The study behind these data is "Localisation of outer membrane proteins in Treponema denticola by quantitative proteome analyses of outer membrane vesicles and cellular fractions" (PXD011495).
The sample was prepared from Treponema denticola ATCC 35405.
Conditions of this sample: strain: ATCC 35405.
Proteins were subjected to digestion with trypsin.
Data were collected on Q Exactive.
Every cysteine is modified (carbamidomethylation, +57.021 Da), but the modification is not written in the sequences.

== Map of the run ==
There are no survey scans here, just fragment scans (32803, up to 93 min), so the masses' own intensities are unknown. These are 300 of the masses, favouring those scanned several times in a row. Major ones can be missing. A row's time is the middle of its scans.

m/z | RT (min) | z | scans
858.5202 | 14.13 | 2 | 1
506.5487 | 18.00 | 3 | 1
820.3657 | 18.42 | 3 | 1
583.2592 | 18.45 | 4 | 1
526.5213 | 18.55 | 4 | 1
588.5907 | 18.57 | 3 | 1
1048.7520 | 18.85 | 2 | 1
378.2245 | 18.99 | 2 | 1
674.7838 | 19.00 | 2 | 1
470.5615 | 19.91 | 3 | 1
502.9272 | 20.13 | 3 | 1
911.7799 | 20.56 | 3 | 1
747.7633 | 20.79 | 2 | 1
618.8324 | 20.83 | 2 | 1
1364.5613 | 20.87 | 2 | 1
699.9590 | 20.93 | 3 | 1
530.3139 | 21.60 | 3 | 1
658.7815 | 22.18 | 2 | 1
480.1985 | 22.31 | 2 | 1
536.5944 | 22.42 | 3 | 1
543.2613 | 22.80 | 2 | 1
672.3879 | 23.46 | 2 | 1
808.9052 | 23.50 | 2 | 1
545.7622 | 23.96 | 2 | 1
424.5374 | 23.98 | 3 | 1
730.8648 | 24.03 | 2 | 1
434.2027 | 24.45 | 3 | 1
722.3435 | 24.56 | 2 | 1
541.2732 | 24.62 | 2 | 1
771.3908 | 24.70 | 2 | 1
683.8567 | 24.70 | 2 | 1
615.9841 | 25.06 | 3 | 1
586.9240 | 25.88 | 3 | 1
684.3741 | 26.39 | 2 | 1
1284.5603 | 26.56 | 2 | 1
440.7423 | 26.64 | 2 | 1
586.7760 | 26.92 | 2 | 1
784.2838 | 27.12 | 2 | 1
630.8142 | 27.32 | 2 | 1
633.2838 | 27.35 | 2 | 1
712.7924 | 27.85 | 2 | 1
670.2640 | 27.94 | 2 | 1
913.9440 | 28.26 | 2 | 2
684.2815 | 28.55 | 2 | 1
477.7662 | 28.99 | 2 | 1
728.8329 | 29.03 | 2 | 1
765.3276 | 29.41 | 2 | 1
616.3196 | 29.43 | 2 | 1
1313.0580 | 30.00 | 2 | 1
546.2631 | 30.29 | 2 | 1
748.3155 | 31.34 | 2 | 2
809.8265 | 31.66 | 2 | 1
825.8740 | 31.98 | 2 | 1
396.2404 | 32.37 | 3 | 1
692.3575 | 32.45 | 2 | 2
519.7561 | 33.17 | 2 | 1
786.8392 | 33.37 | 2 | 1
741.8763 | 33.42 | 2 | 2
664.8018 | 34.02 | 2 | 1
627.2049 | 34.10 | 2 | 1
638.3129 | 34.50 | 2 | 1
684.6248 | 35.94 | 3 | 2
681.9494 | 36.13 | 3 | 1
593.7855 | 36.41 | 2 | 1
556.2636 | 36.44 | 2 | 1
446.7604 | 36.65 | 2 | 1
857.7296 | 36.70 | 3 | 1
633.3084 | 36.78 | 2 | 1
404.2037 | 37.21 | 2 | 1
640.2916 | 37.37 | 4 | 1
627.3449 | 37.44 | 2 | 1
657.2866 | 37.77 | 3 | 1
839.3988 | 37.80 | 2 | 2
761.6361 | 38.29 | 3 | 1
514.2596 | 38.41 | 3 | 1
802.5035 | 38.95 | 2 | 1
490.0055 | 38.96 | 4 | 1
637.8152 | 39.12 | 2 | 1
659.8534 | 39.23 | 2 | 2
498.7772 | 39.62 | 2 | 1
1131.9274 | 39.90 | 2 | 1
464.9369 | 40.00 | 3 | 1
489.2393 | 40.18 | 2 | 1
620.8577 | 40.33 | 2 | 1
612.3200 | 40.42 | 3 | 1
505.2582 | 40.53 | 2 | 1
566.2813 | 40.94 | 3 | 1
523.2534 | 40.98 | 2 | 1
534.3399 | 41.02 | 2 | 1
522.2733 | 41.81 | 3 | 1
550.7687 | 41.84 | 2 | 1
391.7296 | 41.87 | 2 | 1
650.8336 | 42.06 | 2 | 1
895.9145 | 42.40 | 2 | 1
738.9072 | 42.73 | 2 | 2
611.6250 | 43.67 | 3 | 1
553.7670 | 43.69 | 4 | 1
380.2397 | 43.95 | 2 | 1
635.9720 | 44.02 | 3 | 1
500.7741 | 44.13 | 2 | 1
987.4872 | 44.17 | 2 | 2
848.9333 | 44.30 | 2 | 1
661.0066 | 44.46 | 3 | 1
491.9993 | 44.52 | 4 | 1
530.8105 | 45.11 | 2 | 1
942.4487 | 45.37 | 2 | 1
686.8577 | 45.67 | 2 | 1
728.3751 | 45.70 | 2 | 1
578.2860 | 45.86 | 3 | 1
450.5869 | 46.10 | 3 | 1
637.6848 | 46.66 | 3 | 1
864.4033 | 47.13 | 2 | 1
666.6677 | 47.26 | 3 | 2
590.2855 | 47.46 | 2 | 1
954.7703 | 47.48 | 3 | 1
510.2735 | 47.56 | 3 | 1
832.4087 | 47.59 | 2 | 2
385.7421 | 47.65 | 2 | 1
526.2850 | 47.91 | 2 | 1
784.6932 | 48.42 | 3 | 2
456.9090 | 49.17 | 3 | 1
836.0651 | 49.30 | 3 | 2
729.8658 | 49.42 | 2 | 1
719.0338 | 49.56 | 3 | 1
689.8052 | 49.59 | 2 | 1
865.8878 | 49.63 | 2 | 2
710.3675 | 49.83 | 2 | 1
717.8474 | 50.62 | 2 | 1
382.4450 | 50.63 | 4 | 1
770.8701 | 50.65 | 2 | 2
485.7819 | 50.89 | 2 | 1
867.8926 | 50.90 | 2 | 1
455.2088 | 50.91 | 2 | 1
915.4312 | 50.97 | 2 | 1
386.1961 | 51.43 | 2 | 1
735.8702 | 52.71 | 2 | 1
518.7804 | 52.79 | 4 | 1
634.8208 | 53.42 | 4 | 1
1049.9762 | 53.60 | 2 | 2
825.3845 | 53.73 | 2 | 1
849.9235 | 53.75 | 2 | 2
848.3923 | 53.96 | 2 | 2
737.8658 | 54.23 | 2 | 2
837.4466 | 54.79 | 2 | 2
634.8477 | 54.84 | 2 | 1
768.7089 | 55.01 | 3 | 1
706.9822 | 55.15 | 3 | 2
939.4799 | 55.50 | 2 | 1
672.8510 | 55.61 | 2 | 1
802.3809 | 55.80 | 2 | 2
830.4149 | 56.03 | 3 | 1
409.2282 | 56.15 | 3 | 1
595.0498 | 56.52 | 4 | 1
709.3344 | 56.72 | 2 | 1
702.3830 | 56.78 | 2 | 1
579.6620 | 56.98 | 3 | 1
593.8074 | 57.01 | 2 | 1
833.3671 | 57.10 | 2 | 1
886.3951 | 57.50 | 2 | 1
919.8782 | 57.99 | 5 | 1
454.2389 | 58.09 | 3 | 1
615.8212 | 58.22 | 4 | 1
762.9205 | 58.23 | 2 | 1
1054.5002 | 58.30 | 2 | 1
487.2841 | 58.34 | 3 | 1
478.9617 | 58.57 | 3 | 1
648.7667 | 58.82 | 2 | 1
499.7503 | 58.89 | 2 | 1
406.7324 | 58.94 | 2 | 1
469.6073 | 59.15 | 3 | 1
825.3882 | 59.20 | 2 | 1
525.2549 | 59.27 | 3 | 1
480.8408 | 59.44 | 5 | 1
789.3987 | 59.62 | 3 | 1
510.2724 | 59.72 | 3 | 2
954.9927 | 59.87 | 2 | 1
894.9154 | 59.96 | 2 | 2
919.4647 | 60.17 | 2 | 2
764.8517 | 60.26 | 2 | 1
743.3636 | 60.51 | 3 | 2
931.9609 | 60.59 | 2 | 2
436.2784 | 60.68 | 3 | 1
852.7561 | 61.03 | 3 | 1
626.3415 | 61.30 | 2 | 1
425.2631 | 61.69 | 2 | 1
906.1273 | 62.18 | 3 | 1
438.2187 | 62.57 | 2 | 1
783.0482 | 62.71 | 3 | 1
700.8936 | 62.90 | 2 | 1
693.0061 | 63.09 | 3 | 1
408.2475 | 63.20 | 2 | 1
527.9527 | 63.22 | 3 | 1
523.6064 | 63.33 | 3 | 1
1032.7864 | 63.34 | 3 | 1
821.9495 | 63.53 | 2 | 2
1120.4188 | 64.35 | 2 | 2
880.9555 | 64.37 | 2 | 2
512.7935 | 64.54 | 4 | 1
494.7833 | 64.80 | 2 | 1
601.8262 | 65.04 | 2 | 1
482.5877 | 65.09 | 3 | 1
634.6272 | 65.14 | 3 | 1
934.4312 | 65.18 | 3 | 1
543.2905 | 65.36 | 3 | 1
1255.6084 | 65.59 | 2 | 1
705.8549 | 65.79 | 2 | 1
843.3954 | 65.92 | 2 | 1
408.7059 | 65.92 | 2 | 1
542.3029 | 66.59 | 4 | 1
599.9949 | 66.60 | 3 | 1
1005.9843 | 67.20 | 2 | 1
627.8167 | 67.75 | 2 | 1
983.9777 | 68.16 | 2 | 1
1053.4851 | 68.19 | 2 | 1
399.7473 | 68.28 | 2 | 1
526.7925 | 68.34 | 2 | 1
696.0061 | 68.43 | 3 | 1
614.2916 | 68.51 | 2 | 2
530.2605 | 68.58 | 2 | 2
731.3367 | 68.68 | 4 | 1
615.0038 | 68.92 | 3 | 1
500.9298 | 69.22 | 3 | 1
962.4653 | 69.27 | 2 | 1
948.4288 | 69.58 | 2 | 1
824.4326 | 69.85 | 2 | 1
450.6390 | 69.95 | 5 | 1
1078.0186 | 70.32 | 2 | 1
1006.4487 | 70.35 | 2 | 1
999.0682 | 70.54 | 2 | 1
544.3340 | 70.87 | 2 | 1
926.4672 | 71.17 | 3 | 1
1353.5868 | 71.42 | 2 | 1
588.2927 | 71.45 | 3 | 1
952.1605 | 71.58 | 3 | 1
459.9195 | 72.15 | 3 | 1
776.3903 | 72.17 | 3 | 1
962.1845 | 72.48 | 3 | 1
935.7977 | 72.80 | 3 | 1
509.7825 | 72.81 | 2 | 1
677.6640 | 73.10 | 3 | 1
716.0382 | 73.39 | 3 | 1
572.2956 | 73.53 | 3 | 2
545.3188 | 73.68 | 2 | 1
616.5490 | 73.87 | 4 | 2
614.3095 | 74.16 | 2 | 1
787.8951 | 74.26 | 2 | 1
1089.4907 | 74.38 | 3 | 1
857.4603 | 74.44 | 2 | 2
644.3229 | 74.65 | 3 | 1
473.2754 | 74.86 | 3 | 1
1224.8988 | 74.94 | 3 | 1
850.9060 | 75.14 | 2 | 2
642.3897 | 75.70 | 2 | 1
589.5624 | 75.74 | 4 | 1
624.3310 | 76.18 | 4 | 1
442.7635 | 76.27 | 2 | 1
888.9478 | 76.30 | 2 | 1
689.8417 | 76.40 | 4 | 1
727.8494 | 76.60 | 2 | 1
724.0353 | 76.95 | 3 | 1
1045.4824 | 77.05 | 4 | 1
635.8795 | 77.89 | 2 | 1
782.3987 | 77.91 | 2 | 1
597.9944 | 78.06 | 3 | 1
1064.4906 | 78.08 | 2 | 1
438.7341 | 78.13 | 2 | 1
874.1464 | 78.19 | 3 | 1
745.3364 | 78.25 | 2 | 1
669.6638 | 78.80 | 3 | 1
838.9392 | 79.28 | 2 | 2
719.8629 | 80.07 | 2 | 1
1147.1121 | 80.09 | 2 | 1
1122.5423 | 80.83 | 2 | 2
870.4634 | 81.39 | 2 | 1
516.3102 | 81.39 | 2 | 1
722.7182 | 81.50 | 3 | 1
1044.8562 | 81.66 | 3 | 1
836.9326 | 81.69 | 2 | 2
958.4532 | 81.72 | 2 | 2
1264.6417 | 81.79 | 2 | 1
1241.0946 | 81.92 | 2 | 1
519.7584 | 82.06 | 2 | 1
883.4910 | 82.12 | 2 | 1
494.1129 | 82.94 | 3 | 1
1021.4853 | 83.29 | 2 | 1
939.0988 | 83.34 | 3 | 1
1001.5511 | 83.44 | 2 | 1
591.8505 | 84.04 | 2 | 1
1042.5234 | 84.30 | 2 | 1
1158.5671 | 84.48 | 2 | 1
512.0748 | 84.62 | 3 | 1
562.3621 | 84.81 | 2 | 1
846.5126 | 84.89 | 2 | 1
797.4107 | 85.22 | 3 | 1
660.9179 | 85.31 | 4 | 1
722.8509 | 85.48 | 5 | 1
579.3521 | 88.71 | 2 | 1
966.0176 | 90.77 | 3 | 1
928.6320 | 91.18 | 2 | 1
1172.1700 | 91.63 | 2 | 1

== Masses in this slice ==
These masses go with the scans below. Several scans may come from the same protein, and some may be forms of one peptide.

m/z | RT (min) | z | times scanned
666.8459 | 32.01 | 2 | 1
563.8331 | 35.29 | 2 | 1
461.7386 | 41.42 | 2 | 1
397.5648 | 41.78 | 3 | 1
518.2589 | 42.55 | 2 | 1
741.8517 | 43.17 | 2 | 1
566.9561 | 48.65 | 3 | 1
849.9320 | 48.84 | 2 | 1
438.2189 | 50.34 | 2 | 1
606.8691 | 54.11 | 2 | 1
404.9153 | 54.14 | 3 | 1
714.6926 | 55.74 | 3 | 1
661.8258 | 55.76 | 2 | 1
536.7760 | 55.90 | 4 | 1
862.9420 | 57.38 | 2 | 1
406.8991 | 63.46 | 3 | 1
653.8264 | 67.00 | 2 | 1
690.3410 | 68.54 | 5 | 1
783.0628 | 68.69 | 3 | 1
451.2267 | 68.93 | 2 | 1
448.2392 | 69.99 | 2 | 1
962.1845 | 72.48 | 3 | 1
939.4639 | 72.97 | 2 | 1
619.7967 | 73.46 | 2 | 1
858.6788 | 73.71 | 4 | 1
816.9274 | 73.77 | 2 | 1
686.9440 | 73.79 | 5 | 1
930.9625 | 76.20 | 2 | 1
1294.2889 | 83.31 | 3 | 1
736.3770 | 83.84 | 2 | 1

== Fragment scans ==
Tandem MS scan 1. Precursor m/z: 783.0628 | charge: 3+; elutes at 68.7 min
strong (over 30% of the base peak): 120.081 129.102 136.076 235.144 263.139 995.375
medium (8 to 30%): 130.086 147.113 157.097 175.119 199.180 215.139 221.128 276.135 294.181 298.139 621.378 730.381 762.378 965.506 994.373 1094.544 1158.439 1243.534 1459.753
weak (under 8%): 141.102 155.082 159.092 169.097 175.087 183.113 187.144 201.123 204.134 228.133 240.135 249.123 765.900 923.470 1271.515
Matched peaks: {"136.076": "Imm-Y", "235.144": "a2", "120.081": "Imm-F", "263.139": "b2", "730.381": "y13-CH4SO^2", "175.119": "y1", "1459.753": "y13-CH4SO", "276.135": "internal FQ", "1094.544": "y9", "965.506": "y8", "221.128": "internal TF-CO", "762.378": "y13^2", "621.378": "y5", "215.139": "internal LT", "169.097": "internal AP", "249.123": "internal TF", "141.102": "internal AP-CO", "155.082": "internal PG", "187.144": "internal LT-CO"}
Assignment: YVLTFQAPGM(+15.99)KENTEAYVLR at M+1 (0.65); YVLTFQAP(+15.99)GMKENTEAYVLR at M+1 (0.10); YVLTFQ(+0.98)APGM(+15.99)KENTEAYVLR (0.05); something else (0.20)

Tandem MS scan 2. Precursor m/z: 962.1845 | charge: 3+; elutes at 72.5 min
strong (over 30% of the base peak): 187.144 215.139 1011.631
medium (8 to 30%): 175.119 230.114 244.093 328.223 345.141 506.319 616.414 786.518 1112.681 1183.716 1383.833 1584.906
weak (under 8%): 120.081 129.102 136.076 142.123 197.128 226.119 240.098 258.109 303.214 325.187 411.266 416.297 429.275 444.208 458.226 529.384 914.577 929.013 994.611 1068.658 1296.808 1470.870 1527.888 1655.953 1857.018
Matched peaks: {"187.144": "a2", "1011.631": "y9", "215.139": "b2", "1112.681": "y10", "1183.716": "y11", "175.119": "y1", "786.518": "y7", "506.319": "y9^2", "345.141": "internal TQD", "1584.906": "y16", "328.223": "b3", "616.414": "y5", "230.114": "internal TQ", "1383.833": "y13", "244.093": "internal QD", "226.119": "internal PQ", "1655.953": "y17", "1296.808": "y12", "458.226": "internal LTQD", "303.214": "y2", "994.611": "y9-NH3", "1527.888": "y15", "444.208": "internal TQDV", "1857.018": "y19", "914.577": "y8", "197.128": "b2-H2O", "1470.870": "y14", "240.098": "internal EQ-H2O", "529.384": "y4", "429.275": "b4", "416.297": "y3", "929.013": "y19^2", "258.109": "internal EQ"}
Assignment: TILTQDVEQSNAGGSSLATPQGLSLIKR (0.99)

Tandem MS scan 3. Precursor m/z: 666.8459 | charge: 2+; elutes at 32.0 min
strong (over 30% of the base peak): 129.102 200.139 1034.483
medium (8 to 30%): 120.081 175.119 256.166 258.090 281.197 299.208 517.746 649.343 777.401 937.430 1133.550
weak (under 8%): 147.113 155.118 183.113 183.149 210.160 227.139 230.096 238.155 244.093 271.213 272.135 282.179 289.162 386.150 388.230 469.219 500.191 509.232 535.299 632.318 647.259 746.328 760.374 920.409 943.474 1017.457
Matched peaks: {"1034.483": "y8", "200.139": "b2", "299.208": "b3", "937.430": "y7", "517.746": "y8^2", "281.197": "b3-H2O", "1133.550": "y9", "777.401": "y6", "120.081": "Imm-F", "258.090": "internal PC", "649.343": "y5", "175.119": "y1", "1017.457": "y8-NH3", "230.096": "internal PC-CO", "535.299": "y4", "289.162": "y2", "386.150": "internal PCQ", "647.259": "internal PCQNF", "760.374": "y6-NH3", "388.230": "y3", "183.113": "b2-NH3", "500.191": "internal PCQN", "272.135": "y2-NH3", "282.179": "b3-NH3", "271.213": "a3", "469.219": "y7^2", "509.232": "y8-NH3^2", "632.318": "y5-NH3", "746.328": "internal PCQNFV", "920.409": "y7-NH3"}
Assignment: AKVPCQNFVNR (0.99)

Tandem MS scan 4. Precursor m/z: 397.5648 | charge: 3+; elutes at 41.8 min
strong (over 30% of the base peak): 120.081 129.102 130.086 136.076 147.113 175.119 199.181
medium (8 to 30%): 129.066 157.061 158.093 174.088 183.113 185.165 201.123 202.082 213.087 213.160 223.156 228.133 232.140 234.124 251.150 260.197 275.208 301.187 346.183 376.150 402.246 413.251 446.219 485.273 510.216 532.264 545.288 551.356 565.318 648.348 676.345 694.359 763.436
Matched peaks: {"129.102": "y1-H2O", "136.076": "Imm-Y", "147.113": "y1", "199.181": "a2", "130.086": "y1-NH3", "376.150": "internal PDY", "275.208": "y2", "763.436": "y6", "551.356": "y4"}
Assignment: LLNSPDYLKK (0.90)

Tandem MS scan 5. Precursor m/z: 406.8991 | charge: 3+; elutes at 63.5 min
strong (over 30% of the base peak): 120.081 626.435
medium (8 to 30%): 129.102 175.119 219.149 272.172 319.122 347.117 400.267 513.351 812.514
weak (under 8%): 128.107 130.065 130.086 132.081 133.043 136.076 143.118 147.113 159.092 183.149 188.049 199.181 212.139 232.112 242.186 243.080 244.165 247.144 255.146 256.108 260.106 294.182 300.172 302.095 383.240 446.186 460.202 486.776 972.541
Matched peaks: {"120.081": "Imm-F", "626.435": "y5", "513.351": "y4", "319.122": "internal CW-CO", "272.172": "y2", "219.149": "a2", "400.267": "y3", "812.514": "y6", "347.117": "internal CW", "175.119": "y1", "255.146": "y2-NH3", "159.092": "Imm-W", "260.106": "internal VC", "133.043": "Imm-C(cam)", "460.202": "internal CWL", "486.776": "y7^2", "383.240": "y3-NH3", "300.172": "internal WL", "972.541": "y7", "247.144": "b2", "232.112": "internal VC-CO", "446.186": "internal VCW", "242.186": "internal IK"}
Assignment: FVCWLIKPR (0.99)

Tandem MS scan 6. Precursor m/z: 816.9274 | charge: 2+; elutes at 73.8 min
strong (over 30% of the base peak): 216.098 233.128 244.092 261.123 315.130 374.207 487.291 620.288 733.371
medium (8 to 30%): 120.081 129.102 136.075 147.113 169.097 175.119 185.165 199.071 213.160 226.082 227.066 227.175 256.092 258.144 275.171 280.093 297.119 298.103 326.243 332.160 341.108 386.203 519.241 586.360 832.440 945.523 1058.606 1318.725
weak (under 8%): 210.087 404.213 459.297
Matched peaks: {"244.092": "b2", "261.123": "internal PY", "374.207": "internal PYI", "315.130": "b3", "233.128": "internal PY-CO", "620.288": "y5", "733.371": "y6", "487.291": "internal PYIL", "216.098": "a2", "945.523": "y8", "226.082": "b2-H2O", "832.440": "y7", "586.360": "internal PYILV", "227.066": "b2-NH3", "136.075": "Imm-Y", "298.103": "b3-NH3", "1318.725": "y11", "129.102": "y1-H2O", "1058.606": "y9", "258.144": "y2-NH3", "386.203": "y3-H2O", "185.165": "internal LV-CO", "275.171": "y2", "519.241": "y4", "332.160": "internal APY", "297.119": "b3-H2O", "213.160": "internal LV", "147.113": "y1", "169.097": "internal AP", "227.175": "internal IL", "326.243": "internal ILV", "404.213": "y3"}
Assignment: NEAPYILVITDEQK (0.99)

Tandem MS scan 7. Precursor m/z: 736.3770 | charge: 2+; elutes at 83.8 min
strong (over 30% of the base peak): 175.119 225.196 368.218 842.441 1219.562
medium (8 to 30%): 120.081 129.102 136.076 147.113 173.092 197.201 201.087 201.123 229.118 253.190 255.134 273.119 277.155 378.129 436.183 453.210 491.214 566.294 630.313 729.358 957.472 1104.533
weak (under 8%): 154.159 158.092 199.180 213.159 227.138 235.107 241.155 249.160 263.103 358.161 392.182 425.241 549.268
Matched peaks: {"225.196": "a2", "175.119": "y1", "842.441": "y6", "1219.562": "y9", "368.218": "b3", "1104.533": "y8", "120.081": "Imm-F", "253.190": "b2", "136.076": "Imm-Y", "378.129": "internal DFD", "957.472": "y7", "729.358": "y5", "566.294": "y4", "630.313": "b5", "277.155": "internal LY", "491.214": "internal LDFD", "201.123": "internal LD-CO", "453.210": "y3", "229.118": "internal LD", "436.183": "y3-NH3", "273.119": "y2-NH3", "249.160": "internal LY-CO", "158.092": "y1-NH3", "392.182": "internal DLY", "549.268": "y4-NH3", "263.103": "internal DF", "235.107": "internal DF-CO"}
Assignment: (+26.02)-ILDFDLYLYDR (0.85); something else (0.15)

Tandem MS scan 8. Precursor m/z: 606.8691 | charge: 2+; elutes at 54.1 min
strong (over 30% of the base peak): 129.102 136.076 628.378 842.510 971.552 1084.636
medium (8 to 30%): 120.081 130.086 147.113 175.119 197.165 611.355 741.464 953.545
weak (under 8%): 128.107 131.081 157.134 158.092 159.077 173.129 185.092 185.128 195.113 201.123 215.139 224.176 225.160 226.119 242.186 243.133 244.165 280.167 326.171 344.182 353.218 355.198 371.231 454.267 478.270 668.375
Matched peaks: {"628.378": "y6", "971.552": "y9", "1084.636": "y10", "842.510": "y8", "175.119": "y1", "741.464": "y7", "611.355": "y6-NH3", "953.545": "y9-H2O", "353.218": "b3-H2O", "224.176": "b2-H2O", "201.123": "internal SL", "454.267": "b4-H2O", "173.129": "internal SL-CO", "242.186": "b2", "326.171": "internal LET-H2O", "355.198": "internal PSLG", "158.092": "y1-NH3", "344.182": "internal LET", "243.133": "internal LE", "215.139": "internal TL", "225.160": "b2-NH3", "371.231": "b3", "185.092": "internal PS"}
Assignment: KLETLPSLGVR (0.99)

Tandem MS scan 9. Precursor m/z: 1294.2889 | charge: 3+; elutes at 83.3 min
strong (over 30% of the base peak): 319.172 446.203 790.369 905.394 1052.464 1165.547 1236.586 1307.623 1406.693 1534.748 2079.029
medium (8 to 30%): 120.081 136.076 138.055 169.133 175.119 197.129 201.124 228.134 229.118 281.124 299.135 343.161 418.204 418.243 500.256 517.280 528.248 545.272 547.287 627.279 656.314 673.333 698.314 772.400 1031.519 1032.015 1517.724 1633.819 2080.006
Matched peaks: {"1052.464": "y9", "1307.623": "y12", "790.369": "y7", "1236.586": "y11", "1165.547": "y10", "446.203": "internal PSNF", "905.394": "y8", "1534.748": "y14", "319.172": "y3", "1406.693": "y13", "2079.029": "y19", "299.135": "internal PSN", "229.118": "b2", "545.272": "internal PSNFV", "673.333": "internal PSNFVQ", "175.119": "y1", "1633.819": "y15", "228.134": "internal NL", "343.161": "b3", "418.243": "y4", "547.287": "y5", "698.314": "b7-NH3", "201.124": "a2", "627.279": "b6-NH3", "120.081": "Imm-F", "281.124": "internal PSN-H2O", "1517.724": "y14-NH3"}
Assignment: IDNLGMACASIDALGDALPSNFVQVAAIFDNEEVGSR at M+1 (0.80); IDNLGMACASIDALGDALPSN(+0.98)FVQVAAIFDNEEVGSR (0.05)
The 1 Da shift has two readings: isotope or deamidation.

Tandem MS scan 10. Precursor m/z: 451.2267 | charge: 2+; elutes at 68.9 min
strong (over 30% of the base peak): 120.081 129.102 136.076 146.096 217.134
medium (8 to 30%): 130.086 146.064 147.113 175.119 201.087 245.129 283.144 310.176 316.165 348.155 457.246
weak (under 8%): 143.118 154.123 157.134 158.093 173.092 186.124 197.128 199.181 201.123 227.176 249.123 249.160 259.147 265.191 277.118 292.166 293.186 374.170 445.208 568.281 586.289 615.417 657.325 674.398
Matched peaks: {"217.134": "a2", "120.081": "Imm-F", "129.102": "y1-H2O", "136.076": "Imm-Y", "147.113": "y1", "201.087": "internal AE", "130.086": "y1-NH3", "310.176": "y2", "245.129": "b2", "348.155": "internal FAE", "316.165": "b3", "457.246": "y3", "657.325": "y5", "173.092": "internal AE-CO", "249.123": "internal EF-CO", "445.208": "b4", "277.118": "internal EF", "568.281": "y4-H2O", "292.166": "y2-H2O", "586.289": "y4"}
Assignment: (+26.02)-AFAEFYK (0.90)

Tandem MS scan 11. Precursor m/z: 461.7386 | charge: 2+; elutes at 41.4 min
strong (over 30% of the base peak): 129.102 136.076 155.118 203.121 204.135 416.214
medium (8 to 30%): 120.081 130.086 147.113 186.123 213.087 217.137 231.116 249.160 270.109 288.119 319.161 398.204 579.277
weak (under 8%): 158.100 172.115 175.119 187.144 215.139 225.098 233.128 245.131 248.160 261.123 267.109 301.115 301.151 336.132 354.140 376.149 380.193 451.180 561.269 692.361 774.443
Matched peaks: {"416.214": "y4", "136.076": "Imm-Y", "203.121": "a2", "204.135": "y2", "129.102": "y1-H2O", "579.277": "y5", "231.116": "b2", "398.204": "y4-H2O", "319.161": "y3", "217.137": "internal MI-CO", "130.086": "y1-NH3", "147.113": "y1", "213.087": "internal PD", "270.109": "internal PDG", "186.123": "y2-H2O", "692.361": "y6", "245.131": "internal MI", "233.128": "internal YP-CO", "561.269": "y5-H2O", "301.151": "y3-H2O", "261.123": "internal YP", "376.149": "internal YPD"}
Assignment: VMIYPDGK (0.99)

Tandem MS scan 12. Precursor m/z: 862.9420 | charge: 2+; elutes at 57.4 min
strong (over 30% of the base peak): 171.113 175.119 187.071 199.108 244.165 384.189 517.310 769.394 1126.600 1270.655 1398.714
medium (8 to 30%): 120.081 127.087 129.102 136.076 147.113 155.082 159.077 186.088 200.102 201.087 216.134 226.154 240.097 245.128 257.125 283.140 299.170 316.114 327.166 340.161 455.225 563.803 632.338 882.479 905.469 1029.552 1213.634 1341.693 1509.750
Matched peaks: {"1126.600": "y9", "517.310": "y4", "1270.655": "y11", "171.113": "a2", "1398.714": "y13", "769.394": "y6", "384.189": "b4", "199.108": "b2", "175.119": "y1", "327.166": "b3", "632.338": "y5", "882.479": "y7", "563.803": "y9^2", "1341.693": "y12", "1213.634": "y10", "200.102": "internal AQ", "186.088": "internal QG", "299.170": "a3", "257.125": "internal AQG", "455.225": "b5", "1509.750": "y14-NH3", "1029.552": "y8", "245.128": "internal PF", "120.081": "Imm-F"}
Assignment: (+26.02)-TAQGAGSPFLHDTLQR (0.85); something else (0.15)

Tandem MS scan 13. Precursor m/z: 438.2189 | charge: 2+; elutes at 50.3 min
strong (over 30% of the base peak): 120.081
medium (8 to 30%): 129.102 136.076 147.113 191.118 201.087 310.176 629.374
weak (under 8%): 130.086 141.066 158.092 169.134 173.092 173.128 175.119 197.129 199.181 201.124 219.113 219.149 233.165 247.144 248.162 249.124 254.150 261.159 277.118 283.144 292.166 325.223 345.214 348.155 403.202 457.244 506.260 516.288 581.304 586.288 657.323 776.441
Against scan 10, the neutral mass is about 26.02 Da lighter. Recurring here: scan 10's y1, y2, y3, y4 and y5. Moved by the same mass: that scan's b2 to 219.113.
Matched peaks: {"120.081": "Imm-F", "191.118": "a2", "129.102": "y1-H2O", "147.113": "y1", "310.176": "y2", "201.087": "internal AE", "136.076": "Imm-Y", "348.155": "internal FAE", "130.086": "y1-NH3", "219.113": "b2", "657.323": "y5", "457.244": "y3", "173.092": "internal AE-CO", "277.118": "internal EF", "292.166": "y2-H2O", "249.124": "internal EF-CO", "586.288": "y4"}
Assignment: AFAEFYK (0.99)

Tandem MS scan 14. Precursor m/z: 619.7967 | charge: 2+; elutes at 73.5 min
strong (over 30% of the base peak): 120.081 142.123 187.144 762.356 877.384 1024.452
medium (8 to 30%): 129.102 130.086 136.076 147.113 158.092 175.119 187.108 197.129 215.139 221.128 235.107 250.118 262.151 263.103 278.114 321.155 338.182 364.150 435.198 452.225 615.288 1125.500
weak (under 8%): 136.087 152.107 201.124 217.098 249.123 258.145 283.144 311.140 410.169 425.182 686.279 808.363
Matched peaks: {"120.081": "Imm-F", "762.356": "y5", "187.144": "a2", "877.384": "y6", "1024.452": "y7", "136.076": "Imm-Y", "175.119": "y1", "615.288": "y4", "221.128": "internal TF-CO", "1125.500": "y8", "215.139": "b2", "263.103": "internal FD", "197.129": "b2-H2O", "278.114": "internal YN", "235.107": "internal FD-CO", "452.225": "y3", "250.118": "internal YN-CO", "435.198": "y3-NH3", "364.150": "internal TFD", "321.155": "y2-NH3", "158.092": "y1-NH3", "338.182": "y2", "283.144": "internal FY-CO", "249.123": "internal TF", "410.169": "internal FDF", "425.182": "internal FYN", "311.140": "internal FY"}
Assignment: ITFDFYNYR (0.99)

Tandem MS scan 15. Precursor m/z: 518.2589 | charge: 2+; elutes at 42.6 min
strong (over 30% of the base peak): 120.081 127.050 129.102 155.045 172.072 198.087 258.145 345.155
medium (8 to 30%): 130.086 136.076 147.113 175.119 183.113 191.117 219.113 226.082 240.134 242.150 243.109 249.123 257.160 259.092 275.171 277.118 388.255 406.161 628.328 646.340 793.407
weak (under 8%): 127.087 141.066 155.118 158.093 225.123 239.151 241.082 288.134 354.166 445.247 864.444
Matched peaks: {"172.072": "b2", "120.081": "Imm-F", "258.145": "y2-NH3", "155.045": "b2-NH3", "129.102": "y1-H2O", "646.340": "y5", "147.113": "y1", "259.092": "internal EE", "243.109": "b3", "257.160": "y2-H2O", "277.118": "internal FE", "191.117": "internal AF-CO", "130.086": "y1-NH3", "275.171": "y2", "388.255": "y3", "406.161": "internal FEE", "793.407": "y6", "242.150": "internal LQ", "628.328": "y5-H2O", "226.082": "b3-NH3", "249.123": "internal FE-CO", "219.113": "internal AF", "241.082": "internal EE-H2O", "864.444": "y7"}
Assignment: GNAFEELQK (0.99)

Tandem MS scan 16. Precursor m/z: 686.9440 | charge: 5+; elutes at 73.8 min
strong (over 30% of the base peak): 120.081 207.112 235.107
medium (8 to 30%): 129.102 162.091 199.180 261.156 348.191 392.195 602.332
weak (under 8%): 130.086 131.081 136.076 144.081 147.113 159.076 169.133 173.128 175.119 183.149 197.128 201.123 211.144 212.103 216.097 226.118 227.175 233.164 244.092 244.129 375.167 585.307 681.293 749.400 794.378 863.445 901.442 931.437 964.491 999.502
Matched peaks: {"207.112": "a2", "235.107": "b2", "120.081": "Imm-F", "199.180": "internal LI-CO", "602.332": "y5", "129.102": "y1-H2O", "261.156": "y2", "392.195": "y3", "348.191": "b3", "964.491": "y8", "211.144": "internal PL", "227.175": "internal LI", "749.400": "y6", "147.113": "y1", "216.097": "internal TN", "201.123": "internal IS", "212.103": "internal PN", "131.081": "y2^2", "183.149": "internal PL-CO", "159.076": "internal SA", "136.076": "Imm-Y", "375.167": "y3-NH3", "244.129": "y2-NH3", "244.092": "internal DQ", "863.445": "y7", "130.086": "y1-NH3", "585.307": "y5-NH3", "173.128": "internal IS-CO"}
Assignment: SFLISADQAHALHPNYTEKNDITNFPLMNK at M+1 (0.85); something else (0.15)

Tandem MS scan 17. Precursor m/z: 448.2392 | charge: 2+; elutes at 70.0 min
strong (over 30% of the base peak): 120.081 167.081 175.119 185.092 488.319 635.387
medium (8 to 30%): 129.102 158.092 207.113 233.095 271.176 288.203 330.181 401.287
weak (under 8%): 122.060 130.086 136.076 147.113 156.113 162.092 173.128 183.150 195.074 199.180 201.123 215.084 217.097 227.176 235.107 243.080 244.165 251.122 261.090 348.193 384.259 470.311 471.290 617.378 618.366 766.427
Matched peaks: {"120.081": "Imm-F", "488.319": "y4", "635.387": "y5", "175.119": "y1", "233.095": "a2", "401.287": "y3", "288.203": "y2", "271.176": "y2-NH3", "207.113": "internal FS-CO", "330.181": "internal FSL-H2O", "158.092": "y1-NH3", "201.123": "internal SL", "173.128": "internal SL-CO", "217.097": "internal FS-H2O", "235.107": "internal FS", "617.378": "y5-H2O", "199.180": "internal LL-CO", "261.090": "b2", "243.080": "b2-H2O", "471.290": "y4-NH3", "618.366": "y5-NH3", "384.259": "y3-NH3", "766.427": "y6", "470.311": "y4-H2O", "348.193": "internal FSL", "227.176": "internal LL"}
Assignment: EMFSLLR (0.99)

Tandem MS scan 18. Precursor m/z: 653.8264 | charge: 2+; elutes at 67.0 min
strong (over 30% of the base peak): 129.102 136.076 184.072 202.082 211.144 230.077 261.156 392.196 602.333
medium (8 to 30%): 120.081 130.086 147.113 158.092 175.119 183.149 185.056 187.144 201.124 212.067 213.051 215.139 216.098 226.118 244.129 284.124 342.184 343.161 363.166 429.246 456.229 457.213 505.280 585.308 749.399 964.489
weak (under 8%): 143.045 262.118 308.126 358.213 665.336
Matched peaks: {"230.077": "b2", "602.333": "y5", "129.102": "y1-H2O", "202.082": "a2", "261.156": "y2", "211.144": "internal PL", "392.196": "y3", "343.161": "b3", "120.081": "Imm-F", "216.098": "internal TN", "147.113": "y1", "183.149": "internal PL-CO", "749.399": "y6", "456.229": "internal PLMN", "964.489": "y8", "342.184": "internal PLM", "244.129": "y2-NH3", "215.139": "internal IT", "213.051": "b2-NH3", "130.086": "y1-NH3", "363.166": "internal TNF", "212.067": "b2-H2O", "505.280": "y4", "585.308": "y5-NH3", "187.144": "internal IT-CO", "358.213": "internal FPL", "262.118": "internal NF"}
Assignment: NDITNFPLMNK (0.99)

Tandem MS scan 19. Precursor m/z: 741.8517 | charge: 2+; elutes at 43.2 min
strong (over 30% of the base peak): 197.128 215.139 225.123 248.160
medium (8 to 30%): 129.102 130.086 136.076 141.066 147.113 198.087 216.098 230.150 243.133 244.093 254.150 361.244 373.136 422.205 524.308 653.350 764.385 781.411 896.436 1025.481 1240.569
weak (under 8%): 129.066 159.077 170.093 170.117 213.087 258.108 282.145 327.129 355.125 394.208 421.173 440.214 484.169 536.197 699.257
Matched peaks: {"215.139": "a2", "248.160": "y2", "225.123": "b2-H2O", "147.113": "y1", "524.308": "y4", "361.244": "y3", "896.436": "y7", "198.087": "internal GGT-H2O", "373.136": "internal EDQ", "129.102": "y1-H2O", "1240.569": "y11", "130.086": "y1-NH3", "141.066": "internal GT-H2O", "1025.481": "y8", "216.098": "internal GGT", "781.411": "y6", "230.150": "y2-H2O", "653.350": "y5", "244.093": "internal DQ", "136.076": "Imm-Y", "764.385": "y6-NH3", "243.133": "b2", "536.197": "internal DQEY", "282.145": "b3-H2O", "440.214": "b5-H2O", "258.108": "internal QE", "355.125": "internal EDQ-H2O", "421.173": "internal QEY", "159.077": "internal GT"}
Assignment: ELGGTEDQEYITK (0.99)

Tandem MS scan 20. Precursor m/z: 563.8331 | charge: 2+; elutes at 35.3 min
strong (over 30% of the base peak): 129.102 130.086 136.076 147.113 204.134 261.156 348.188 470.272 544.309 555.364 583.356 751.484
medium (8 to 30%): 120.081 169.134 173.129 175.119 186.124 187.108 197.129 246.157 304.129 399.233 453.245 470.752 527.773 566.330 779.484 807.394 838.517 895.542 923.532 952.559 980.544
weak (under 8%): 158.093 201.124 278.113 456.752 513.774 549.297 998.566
Matched peaks: {"583.356": "b5", "129.102": "y1-H2O", "348.188": "y4", "751.484": "a7", "147.113": "y1", "130.086": "y1-NH3", "555.364": "a5", "261.156": "y3", "470.272": "b4", "204.134": "y2", "544.309": "y6", "187.108": "y2-NH3", "186.124": "y2-H2O", "779.484": "b7", "453.245": "b4-NH3", "566.330": "b5-NH3", "399.233": "b3", "952.559": "a10", "169.134": "internal PV-CO", "980.544": "b10", "197.129": "internal PV", "923.532": "b9", "895.542": "a9"}
Assignment: RIEAIPVSGGK (0.99)

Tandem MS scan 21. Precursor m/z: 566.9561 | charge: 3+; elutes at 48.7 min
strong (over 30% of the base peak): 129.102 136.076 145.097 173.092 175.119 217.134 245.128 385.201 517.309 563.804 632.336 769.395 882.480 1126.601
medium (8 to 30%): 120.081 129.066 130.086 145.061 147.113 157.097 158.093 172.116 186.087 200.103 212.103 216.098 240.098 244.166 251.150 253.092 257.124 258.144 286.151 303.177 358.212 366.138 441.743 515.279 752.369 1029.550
Relative to scan 12, this peptide measures about 26.02 Da lighter. Recurring here: scan 12's y1, y4, y5, y6, y7, y8, y9 and y9^2.
Matched peaks: {"769.395": "y6", "145.097": "a2", "517.309": "y4", "632.336": "y5", "217.134": "internal PF-CO", "882.480": "y7", "175.119": "y1", "563.804": "y9^2", "245.128": "internal PF", "1126.601": "y9", "385.201": "y6^2", "173.092": "b2", "120.081": "Imm-F", "1029.550": "y8", "129.066": "internal GA", "186.087": "internal QG", "441.743": "y7^2", "251.150": "internal LH", "253.092": "internal HD", "158.093": "y1-NH3", "515.279": "y8^2", "286.151": "y2-NH3", "257.124": "internal AQG", "303.177": "y2", "200.103": "internal AQ", "358.212": "internal PFL", "145.061": "internal GS", "216.098": "internal AGS", "752.369": "y6-NH3"}
Assignment: TAQGAGSPFLHDTLQR (0.99)

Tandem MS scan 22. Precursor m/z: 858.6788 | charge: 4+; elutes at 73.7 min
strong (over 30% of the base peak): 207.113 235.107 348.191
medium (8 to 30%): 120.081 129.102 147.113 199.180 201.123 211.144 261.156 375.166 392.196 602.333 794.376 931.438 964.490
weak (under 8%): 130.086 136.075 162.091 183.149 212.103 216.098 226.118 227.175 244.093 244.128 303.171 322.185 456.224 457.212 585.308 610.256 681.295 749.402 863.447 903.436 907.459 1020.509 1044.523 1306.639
Matched peaks: {"207.113": "a2", "235.107": "b2", "348.191": "b3", "602.333": "y5", "120.081": "Imm-F", "129.102": "y1-H2O", "261.156": "y2", "199.180": "internal LI-CO", "392.196": "y3", "211.144": "internal PL", "147.113": "y1", "964.490": "y8", "375.166": "y3-NH3", "201.123": "internal IS", "183.149": "internal PL-CO", "136.075": "Imm-Y", "212.103": "internal PN", "749.402": "y6", "130.086": "y1-NH3", "1306.639": "y11", "227.175": "internal LI", "244.128": "y2-NH3", "244.093": "internal DQ", "863.447": "y7", "456.224": "internal PLMN", "322.185": "internal HAL", "585.308": "y5-NH3", "216.098": "internal TN"}
Assignment: SFLISADQAHALHPNYTEKNDITNFPLMNK at M+2 (0.85); something else (0.15)

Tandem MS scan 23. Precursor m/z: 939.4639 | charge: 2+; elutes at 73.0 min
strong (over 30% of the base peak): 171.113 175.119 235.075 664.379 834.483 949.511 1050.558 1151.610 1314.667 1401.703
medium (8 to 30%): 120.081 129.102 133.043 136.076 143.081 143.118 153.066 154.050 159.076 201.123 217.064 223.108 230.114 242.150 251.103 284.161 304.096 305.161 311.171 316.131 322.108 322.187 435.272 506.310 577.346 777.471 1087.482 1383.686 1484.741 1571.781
Matched peaks: {"834.483": "y8", "1151.610": "y11", "171.113": "b2", "1050.558": "y10", "664.379": "y6", "1401.703": "y13", "175.119": "y1", "949.511": "y9", "1314.667": "y12", "235.075": "internal SM(+15.99)", "223.108": "internal SY-CO", "136.076": "Imm-Y", "251.103": "internal SY", "322.187": "y2", "143.118": "a2", "242.150": "b3", "577.346": "y5", "506.310": "y4", "304.096": "internal SM(+15.99)S-H2O", "217.064": "internal SM(+15.99)-H2O", "435.272": "y3", "311.171": "b4-H2O", "1484.741": "y14-CH4SO", "120.081": "Imm-F", "230.114": "internal AAS", "159.076": "internal AS", "305.161": "y2-NH3", "1383.686": "y13-H2O", "143.081": "internal AA", "201.123": "internal IS", "322.108": "internal SM(+15.99)S"}
Assignment: VAASM(+15.99)SYTTDGISAAIFR at M+1 (0.99)

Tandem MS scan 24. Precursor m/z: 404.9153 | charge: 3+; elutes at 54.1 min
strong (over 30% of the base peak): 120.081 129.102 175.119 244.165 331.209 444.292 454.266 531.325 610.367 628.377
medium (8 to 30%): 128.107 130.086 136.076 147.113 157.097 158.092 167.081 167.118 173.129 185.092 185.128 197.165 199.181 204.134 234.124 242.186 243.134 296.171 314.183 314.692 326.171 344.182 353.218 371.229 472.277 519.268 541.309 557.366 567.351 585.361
The same neutral mass as scan 8, in a different charge state and at about the same time. Recurring here: that scan's b2, b3, y1 and y6.
Matched peaks: {"531.325": "y5", "129.102": "internal GV-CO", "331.209": "y3", "175.119": "y1", "444.292": "y4", "628.377": "y6", "610.367": "y6-H2O", "454.266": "b4-H2O", "585.361": "b5", "158.092": "y1-NH3", "472.277": "b4", "157.097": "internal GV", "314.183": "y3-NH3", "185.092": "internal PS", "326.171": "internal LET-H2O", "314.692": "y6^2", "567.351": "b5-H2O", "353.218": "b3-H2O", "557.366": "a5", "371.229": "b3", "344.182": "internal LET", "167.081": "internal PS-H2O", "242.186": "b2", "243.134": "internal LE"}
Assignment: KLETLPSLGVR (0.99)

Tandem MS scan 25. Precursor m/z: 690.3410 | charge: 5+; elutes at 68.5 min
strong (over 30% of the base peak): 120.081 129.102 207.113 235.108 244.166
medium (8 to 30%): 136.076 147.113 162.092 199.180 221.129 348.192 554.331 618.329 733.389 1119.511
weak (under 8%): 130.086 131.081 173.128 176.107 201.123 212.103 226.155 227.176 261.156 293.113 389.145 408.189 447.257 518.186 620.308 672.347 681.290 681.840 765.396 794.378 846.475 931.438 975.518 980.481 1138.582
Matched peaks: {"207.113": "a2", "120.081": "Imm-F", "235.108": "b2", "129.102": "y1-H2O", "136.076": "Imm-Y", "199.180": "internal LI-CO", "618.329": "y5", "554.331": "y5-CH4SO", "147.113": "y1", "348.192": "b3", "261.156": "y2", "765.396": "y6", "201.123": "internal IS", "130.086": "y1-NH3", "980.481": "y8", "227.176": "internal LI", "408.189": "y3", "212.103": "internal PN", "173.128": "internal IS-CO", "131.081": "y2^2"}
Assignment: SFLISADQAHALHPNYTEKN(+0.98)DITNFPLM(+15.99)NK at M+1 (0.35); SFLISADQAHALHPN(+0.98)YTEKNDITNFPLM(+15.99)NK at M+1 (0.30); SFLISADQ(+0.98)AHALHPNYTEKNDITNFPLM(+15.99)NK at M+1 (0.10); SFLISADQAHALHPNYTEKNDITNFPLM(+15.99)NK at M+2 (0.10); something else (0.15)
The 1 Da shift has two readings: isotope or deamidation.

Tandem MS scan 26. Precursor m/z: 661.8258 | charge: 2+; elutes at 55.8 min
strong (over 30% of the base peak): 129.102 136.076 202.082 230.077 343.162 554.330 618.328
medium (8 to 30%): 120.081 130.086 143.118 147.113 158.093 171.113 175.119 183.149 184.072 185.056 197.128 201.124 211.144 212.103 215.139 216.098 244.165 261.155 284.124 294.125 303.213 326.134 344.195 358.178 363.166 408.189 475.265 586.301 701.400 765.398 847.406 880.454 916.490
Against scan 18, the neutral mass is about 16.00 Da heavier. The peaks in common include scan 18's b2, b3, y1 and y2. Shifted by that mass: that scan's y3 to 408.189, y5 to 618.328, y6 to 765.398.
Matched peaks: {"230.077": "b2", "129.102": "y1-H2O", "618.328": "y5", "554.330": "y5-CH4SO", "202.082": "a2", "343.162": "b3", "408.189": "y3", "147.113": "y1", "120.081": "Imm-F", "358.178": "internal PLM(+15.99)", "344.195": "y3-CH4SO", "130.086": "y1-NH3", "261.155": "y2", "916.490": "y8-CH4SO", "701.400": "y6-CH4SO", "765.398": "y6", "363.166": "internal TNF", "326.134": "b3-NH3"}
Assignment: NDITNFPLM(+15.99)NK (0.99)

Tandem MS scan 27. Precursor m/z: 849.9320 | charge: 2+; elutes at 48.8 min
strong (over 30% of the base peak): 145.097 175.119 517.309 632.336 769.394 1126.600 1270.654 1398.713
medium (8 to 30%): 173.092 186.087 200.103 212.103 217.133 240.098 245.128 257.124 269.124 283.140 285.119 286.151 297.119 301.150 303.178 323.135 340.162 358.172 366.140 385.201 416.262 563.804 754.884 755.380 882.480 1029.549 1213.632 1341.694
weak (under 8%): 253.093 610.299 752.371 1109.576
The same neutral mass as scan 21, in a different charge state and at about the same time. Shared peaks include that scan's y2, y4, y5, y6, y7, y8, y9 and y9^2.
Matched peaks: {"1126.600": "y9", "517.309": "y4", "769.394": "y6", "145.097": "a2", "1270.654": "y11", "632.336": "y5", "1398.713": "y13", "175.119": "y1", "173.092": "b2", "882.480": "y7", "563.804": "y9^2", "186.087": "internal QG", "257.124": "internal AQG", "245.128": "internal PF", "217.133": "internal PF-CO", "1213.632": "y10", "283.140": "b3-H2O", "358.172": "b4", "1029.549": "y8", "200.103": "internal AQ", "1341.694": "y12", "301.150": "b3", "303.178": "y2", "755.380": "y14-NH3^2", "340.162": "b4-H2O", "416.262": "y3", "286.151": "y2-NH3", "754.884": "y14-H2O^2", "610.299": "internal PFLHD", "1109.576": "y9-NH3", "752.371": "y6-NH3", "253.093": "internal HD"}
Assignment: TAQGAGSPFLHDTLQR (0.99)

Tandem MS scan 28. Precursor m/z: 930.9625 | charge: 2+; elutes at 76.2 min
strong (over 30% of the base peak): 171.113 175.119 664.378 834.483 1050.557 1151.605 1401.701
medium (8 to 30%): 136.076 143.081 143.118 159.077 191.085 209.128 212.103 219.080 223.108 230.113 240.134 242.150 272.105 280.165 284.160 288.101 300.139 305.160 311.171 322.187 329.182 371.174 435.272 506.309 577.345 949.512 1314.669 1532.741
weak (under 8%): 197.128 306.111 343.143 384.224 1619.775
Matched peaks: {"834.483": "y8", "171.113": "b2", "1151.605": "y11", "1401.701": "y13", "1050.557": "y10", "664.378": "y6", "175.119": "y1", "1314.669": "y12", "143.118": "a2", "949.512": "y9", "311.171": "b4-H2O", "242.150": "b3", "230.113": "internal AAS", "322.187": "y2", "136.076": "Imm-Y", "219.080": "internal SM", "329.182": "b4", "212.103": "internal AAS-H2O", "159.077": "internal AS", "305.160": "y2-NH3", "506.309": "y4", "577.345": "y5", "288.101": "internal SMS-H2O", "435.272": "y3", "1532.741": "y14", "143.081": "internal AA", "191.085": "internal SM-CO", "306.111": "internal SMS", "1619.775": "y15"}
Assignment: VAASMSYTTDGISAAIFR (0.99)

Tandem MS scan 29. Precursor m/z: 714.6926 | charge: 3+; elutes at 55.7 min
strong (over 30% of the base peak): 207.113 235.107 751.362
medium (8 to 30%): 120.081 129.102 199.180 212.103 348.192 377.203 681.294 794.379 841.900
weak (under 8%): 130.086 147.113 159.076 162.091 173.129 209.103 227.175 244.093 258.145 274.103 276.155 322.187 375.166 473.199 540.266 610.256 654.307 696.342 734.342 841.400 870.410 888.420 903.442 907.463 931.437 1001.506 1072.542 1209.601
Matched peaks: {"207.113": "a2", "235.107": "b2", "751.362": "y6", "348.192": "b3", "120.081": "Imm-F", "199.180": "internal LI-CO", "212.103": "internal PN", "377.203": "y3", "841.900": "y15^2+i", "129.102": "y1-H2O", "1072.542": "y9", "147.113": "y1", "841.400": "y15^2", "888.420": "y7", "375.166": "internal PNY", "1209.601": "y10", "654.307": "y5", "258.145": "y2-H2O", "540.266": "y4", "244.093": "internal DQ", "696.342": "y12-NH3^2", "870.410": "y7-H2O", "130.086": "y1-NH3", "1001.506": "y8", "276.155": "y2", "227.175": "internal LI", "209.103": "internal AH", "322.187": "internal HAL", "159.076": "internal SA", "274.103": "internal SAD", "734.342": "y6-NH3"}
Assignment: SFLISADQAHALHPNYTEK (0.99)

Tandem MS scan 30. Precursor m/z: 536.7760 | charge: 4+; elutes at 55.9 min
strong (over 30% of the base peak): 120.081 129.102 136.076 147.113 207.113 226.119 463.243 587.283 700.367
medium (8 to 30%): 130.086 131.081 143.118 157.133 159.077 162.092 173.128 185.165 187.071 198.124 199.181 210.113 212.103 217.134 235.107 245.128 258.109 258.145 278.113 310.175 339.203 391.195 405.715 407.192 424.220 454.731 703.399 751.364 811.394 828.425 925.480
Matched peaks: {"207.113": "a2", "120.081": "Imm-F", "129.102": "y1-H2O", "136.076": "Imm-Y", "147.113": "y1", "235.107": "b2", "130.086": "y1-NH3", "751.364": "y6", "258.145": "y2-H2O"}
Assignment: SFLISADQAHALHPNYTEK at M+2 (0.60); something else (0.40)

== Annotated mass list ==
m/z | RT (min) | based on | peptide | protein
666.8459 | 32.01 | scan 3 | AKVPCQNFVNR | M18 family aminopeptidase (Q73PH0)
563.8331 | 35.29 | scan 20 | RIEAIPVSGGK | Outer membrane lipoprotein carrier protein LolA (Q73JG8)
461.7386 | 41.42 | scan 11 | VMIYPDGK | Outer membrane lipoprotein carrier protein LolA (Q73JG8)
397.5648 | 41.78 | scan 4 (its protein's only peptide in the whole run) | LLNSPDYLKK | N-acetylmuramoyl-L-alanine amidase (Q73LZ8) (rests on one peptide)
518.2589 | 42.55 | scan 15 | GNAFEELQK | M18 family aminopeptidase (Q73PH0)
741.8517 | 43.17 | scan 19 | ELGGTEDQEYITK | M18 family aminopeptidase (Q73PH0)
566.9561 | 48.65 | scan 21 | TAQGAGSPFLHDTLQR | M18 family aminopeptidase (Q73PH0)
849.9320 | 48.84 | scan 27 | TAQGAGSPFLHDTLQR | M18 family aminopeptidase (Q73PH0)
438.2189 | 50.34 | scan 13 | AFAEFYK | M18 family aminopeptidase (Q73PH0)
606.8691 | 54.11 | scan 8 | KLETLPSLGVR | Bacterial Pleckstrin homology domain-containing protein (Q73M81)
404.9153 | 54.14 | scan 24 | KLETLPSLGVR | Bacterial Pleckstrin homology domain-containing protein (Q73M81)
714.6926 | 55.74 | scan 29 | SFLISADQAHALHPNYTEK | M18 family aminopeptidase (Q73PH0)
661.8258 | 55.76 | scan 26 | NDITNFPLM(+15.99)NK | M18 family aminopeptidase (Q73PH0)
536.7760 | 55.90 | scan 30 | SFLISADQAHALHPNYTEK at M+2 (uncertain) | M18 family aminopeptidase (Q73PH0), if the peptide is right
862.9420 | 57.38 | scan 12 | (+26.02)-TAQGAGSPFLHDTLQR | M18 family aminopeptidase (Q73PH0)
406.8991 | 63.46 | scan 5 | FVCWLIKPR | Na/Pi cotransporter family protein (Q73LA1)
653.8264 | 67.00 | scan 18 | NDITNFPLMNK | M18 family aminopeptidase (Q73PH0)
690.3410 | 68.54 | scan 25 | SFLISADQAHALHPNYTEKN(+0.98)DITNFPLM(+15.99)NK at M+1 (uncertain) | M18 family aminopeptidase (Q73PH0)
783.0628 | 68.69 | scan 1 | YVLTFQAPGM(+15.99)KENTEAYVLR at M+1 (uncertain) | Na/Pi cotransporter family protein (Q73LA1), if the peptide is right
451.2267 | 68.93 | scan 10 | (+26.02)-AFAEFYK | M18 family aminopeptidase (Q73PH0)
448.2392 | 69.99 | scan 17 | EMFSLLR | Na/Pi cotransporter family protein (Q73LA1)
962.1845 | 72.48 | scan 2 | TILTQDVEQSNAGGSSLATPQGLSLIKR | Outer membrane lipoprotein carrier protein LolA (Q73JG8)
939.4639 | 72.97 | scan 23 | VAASM(+15.99)SYTTDGISAAIFR at M+1 | M18 family aminopeptidase (Q73PH0)
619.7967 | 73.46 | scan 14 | ITFDFYNYR | Outer membrane lipoprotein carrier protein LolA (Q73JG8)
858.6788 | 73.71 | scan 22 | SFLISADQAHALHPNYTEKNDITNFPLMNK at M+2 | M18 family aminopeptidase (Q73PH0)
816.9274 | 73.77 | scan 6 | NEAPYILVITDEQK | Bacterial Pleckstrin homology domain-containing protein (Q73M81)
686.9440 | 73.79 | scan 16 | SFLISADQAHALHPNYTEKNDITNFPLMNK at M+1 | M18 family aminopeptidase (Q73PH0)
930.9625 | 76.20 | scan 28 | VAASMSYTTDGISAAIFR | M18 family aminopeptidase (Q73PH0)
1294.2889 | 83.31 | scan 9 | IDNLGMACASIDALGDALPSNFVQVAAIFDNEEVGSR at M+1 (uncertain) | M18 family aminopeptidase (Q73PH0)
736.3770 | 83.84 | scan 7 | (+26.02)-ILDFDLYLYDR | M18 family aminopeptidase (Q73PH0)

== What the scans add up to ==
- Scans 2, 11, 14 and 20: 4 peptides of Outer membrane lipoprotein carrier protein LolA (TDE_2607, Q73JG8). These scans cover residues 95-122, 164-171 and 175-194 of its 222 residues.
- Scans 3, 7, 9, 10, 12, 13, 15, 16, 18, 19, 21, 22, 23, 25, 26, 27, 28 and 29: 11 peptides of M18 family aminopeptidase (TDE_0829, Q73PH0). These scans cover residues 206-216, 234-286, 294-302, 307-336, 342-359, 365-375 and 411-430 of its 430 residues. Scan 30 may belong here too.
- Scans 5 and 17: 2 peptides of Na/Pi cotransporter family protein (TDE_1964, Q73LA1). These scans cover residues 311-319 and 360-366 of its 549 residues. Scan 1 may belong here too.
- Scans 6, 8 and 24: 2 peptides of Bacterial Pleckstrin homology domain-containing protein (TDE_1628, Q73M81). These scans cover residues 51-61 and 91-104 of its 125 residues.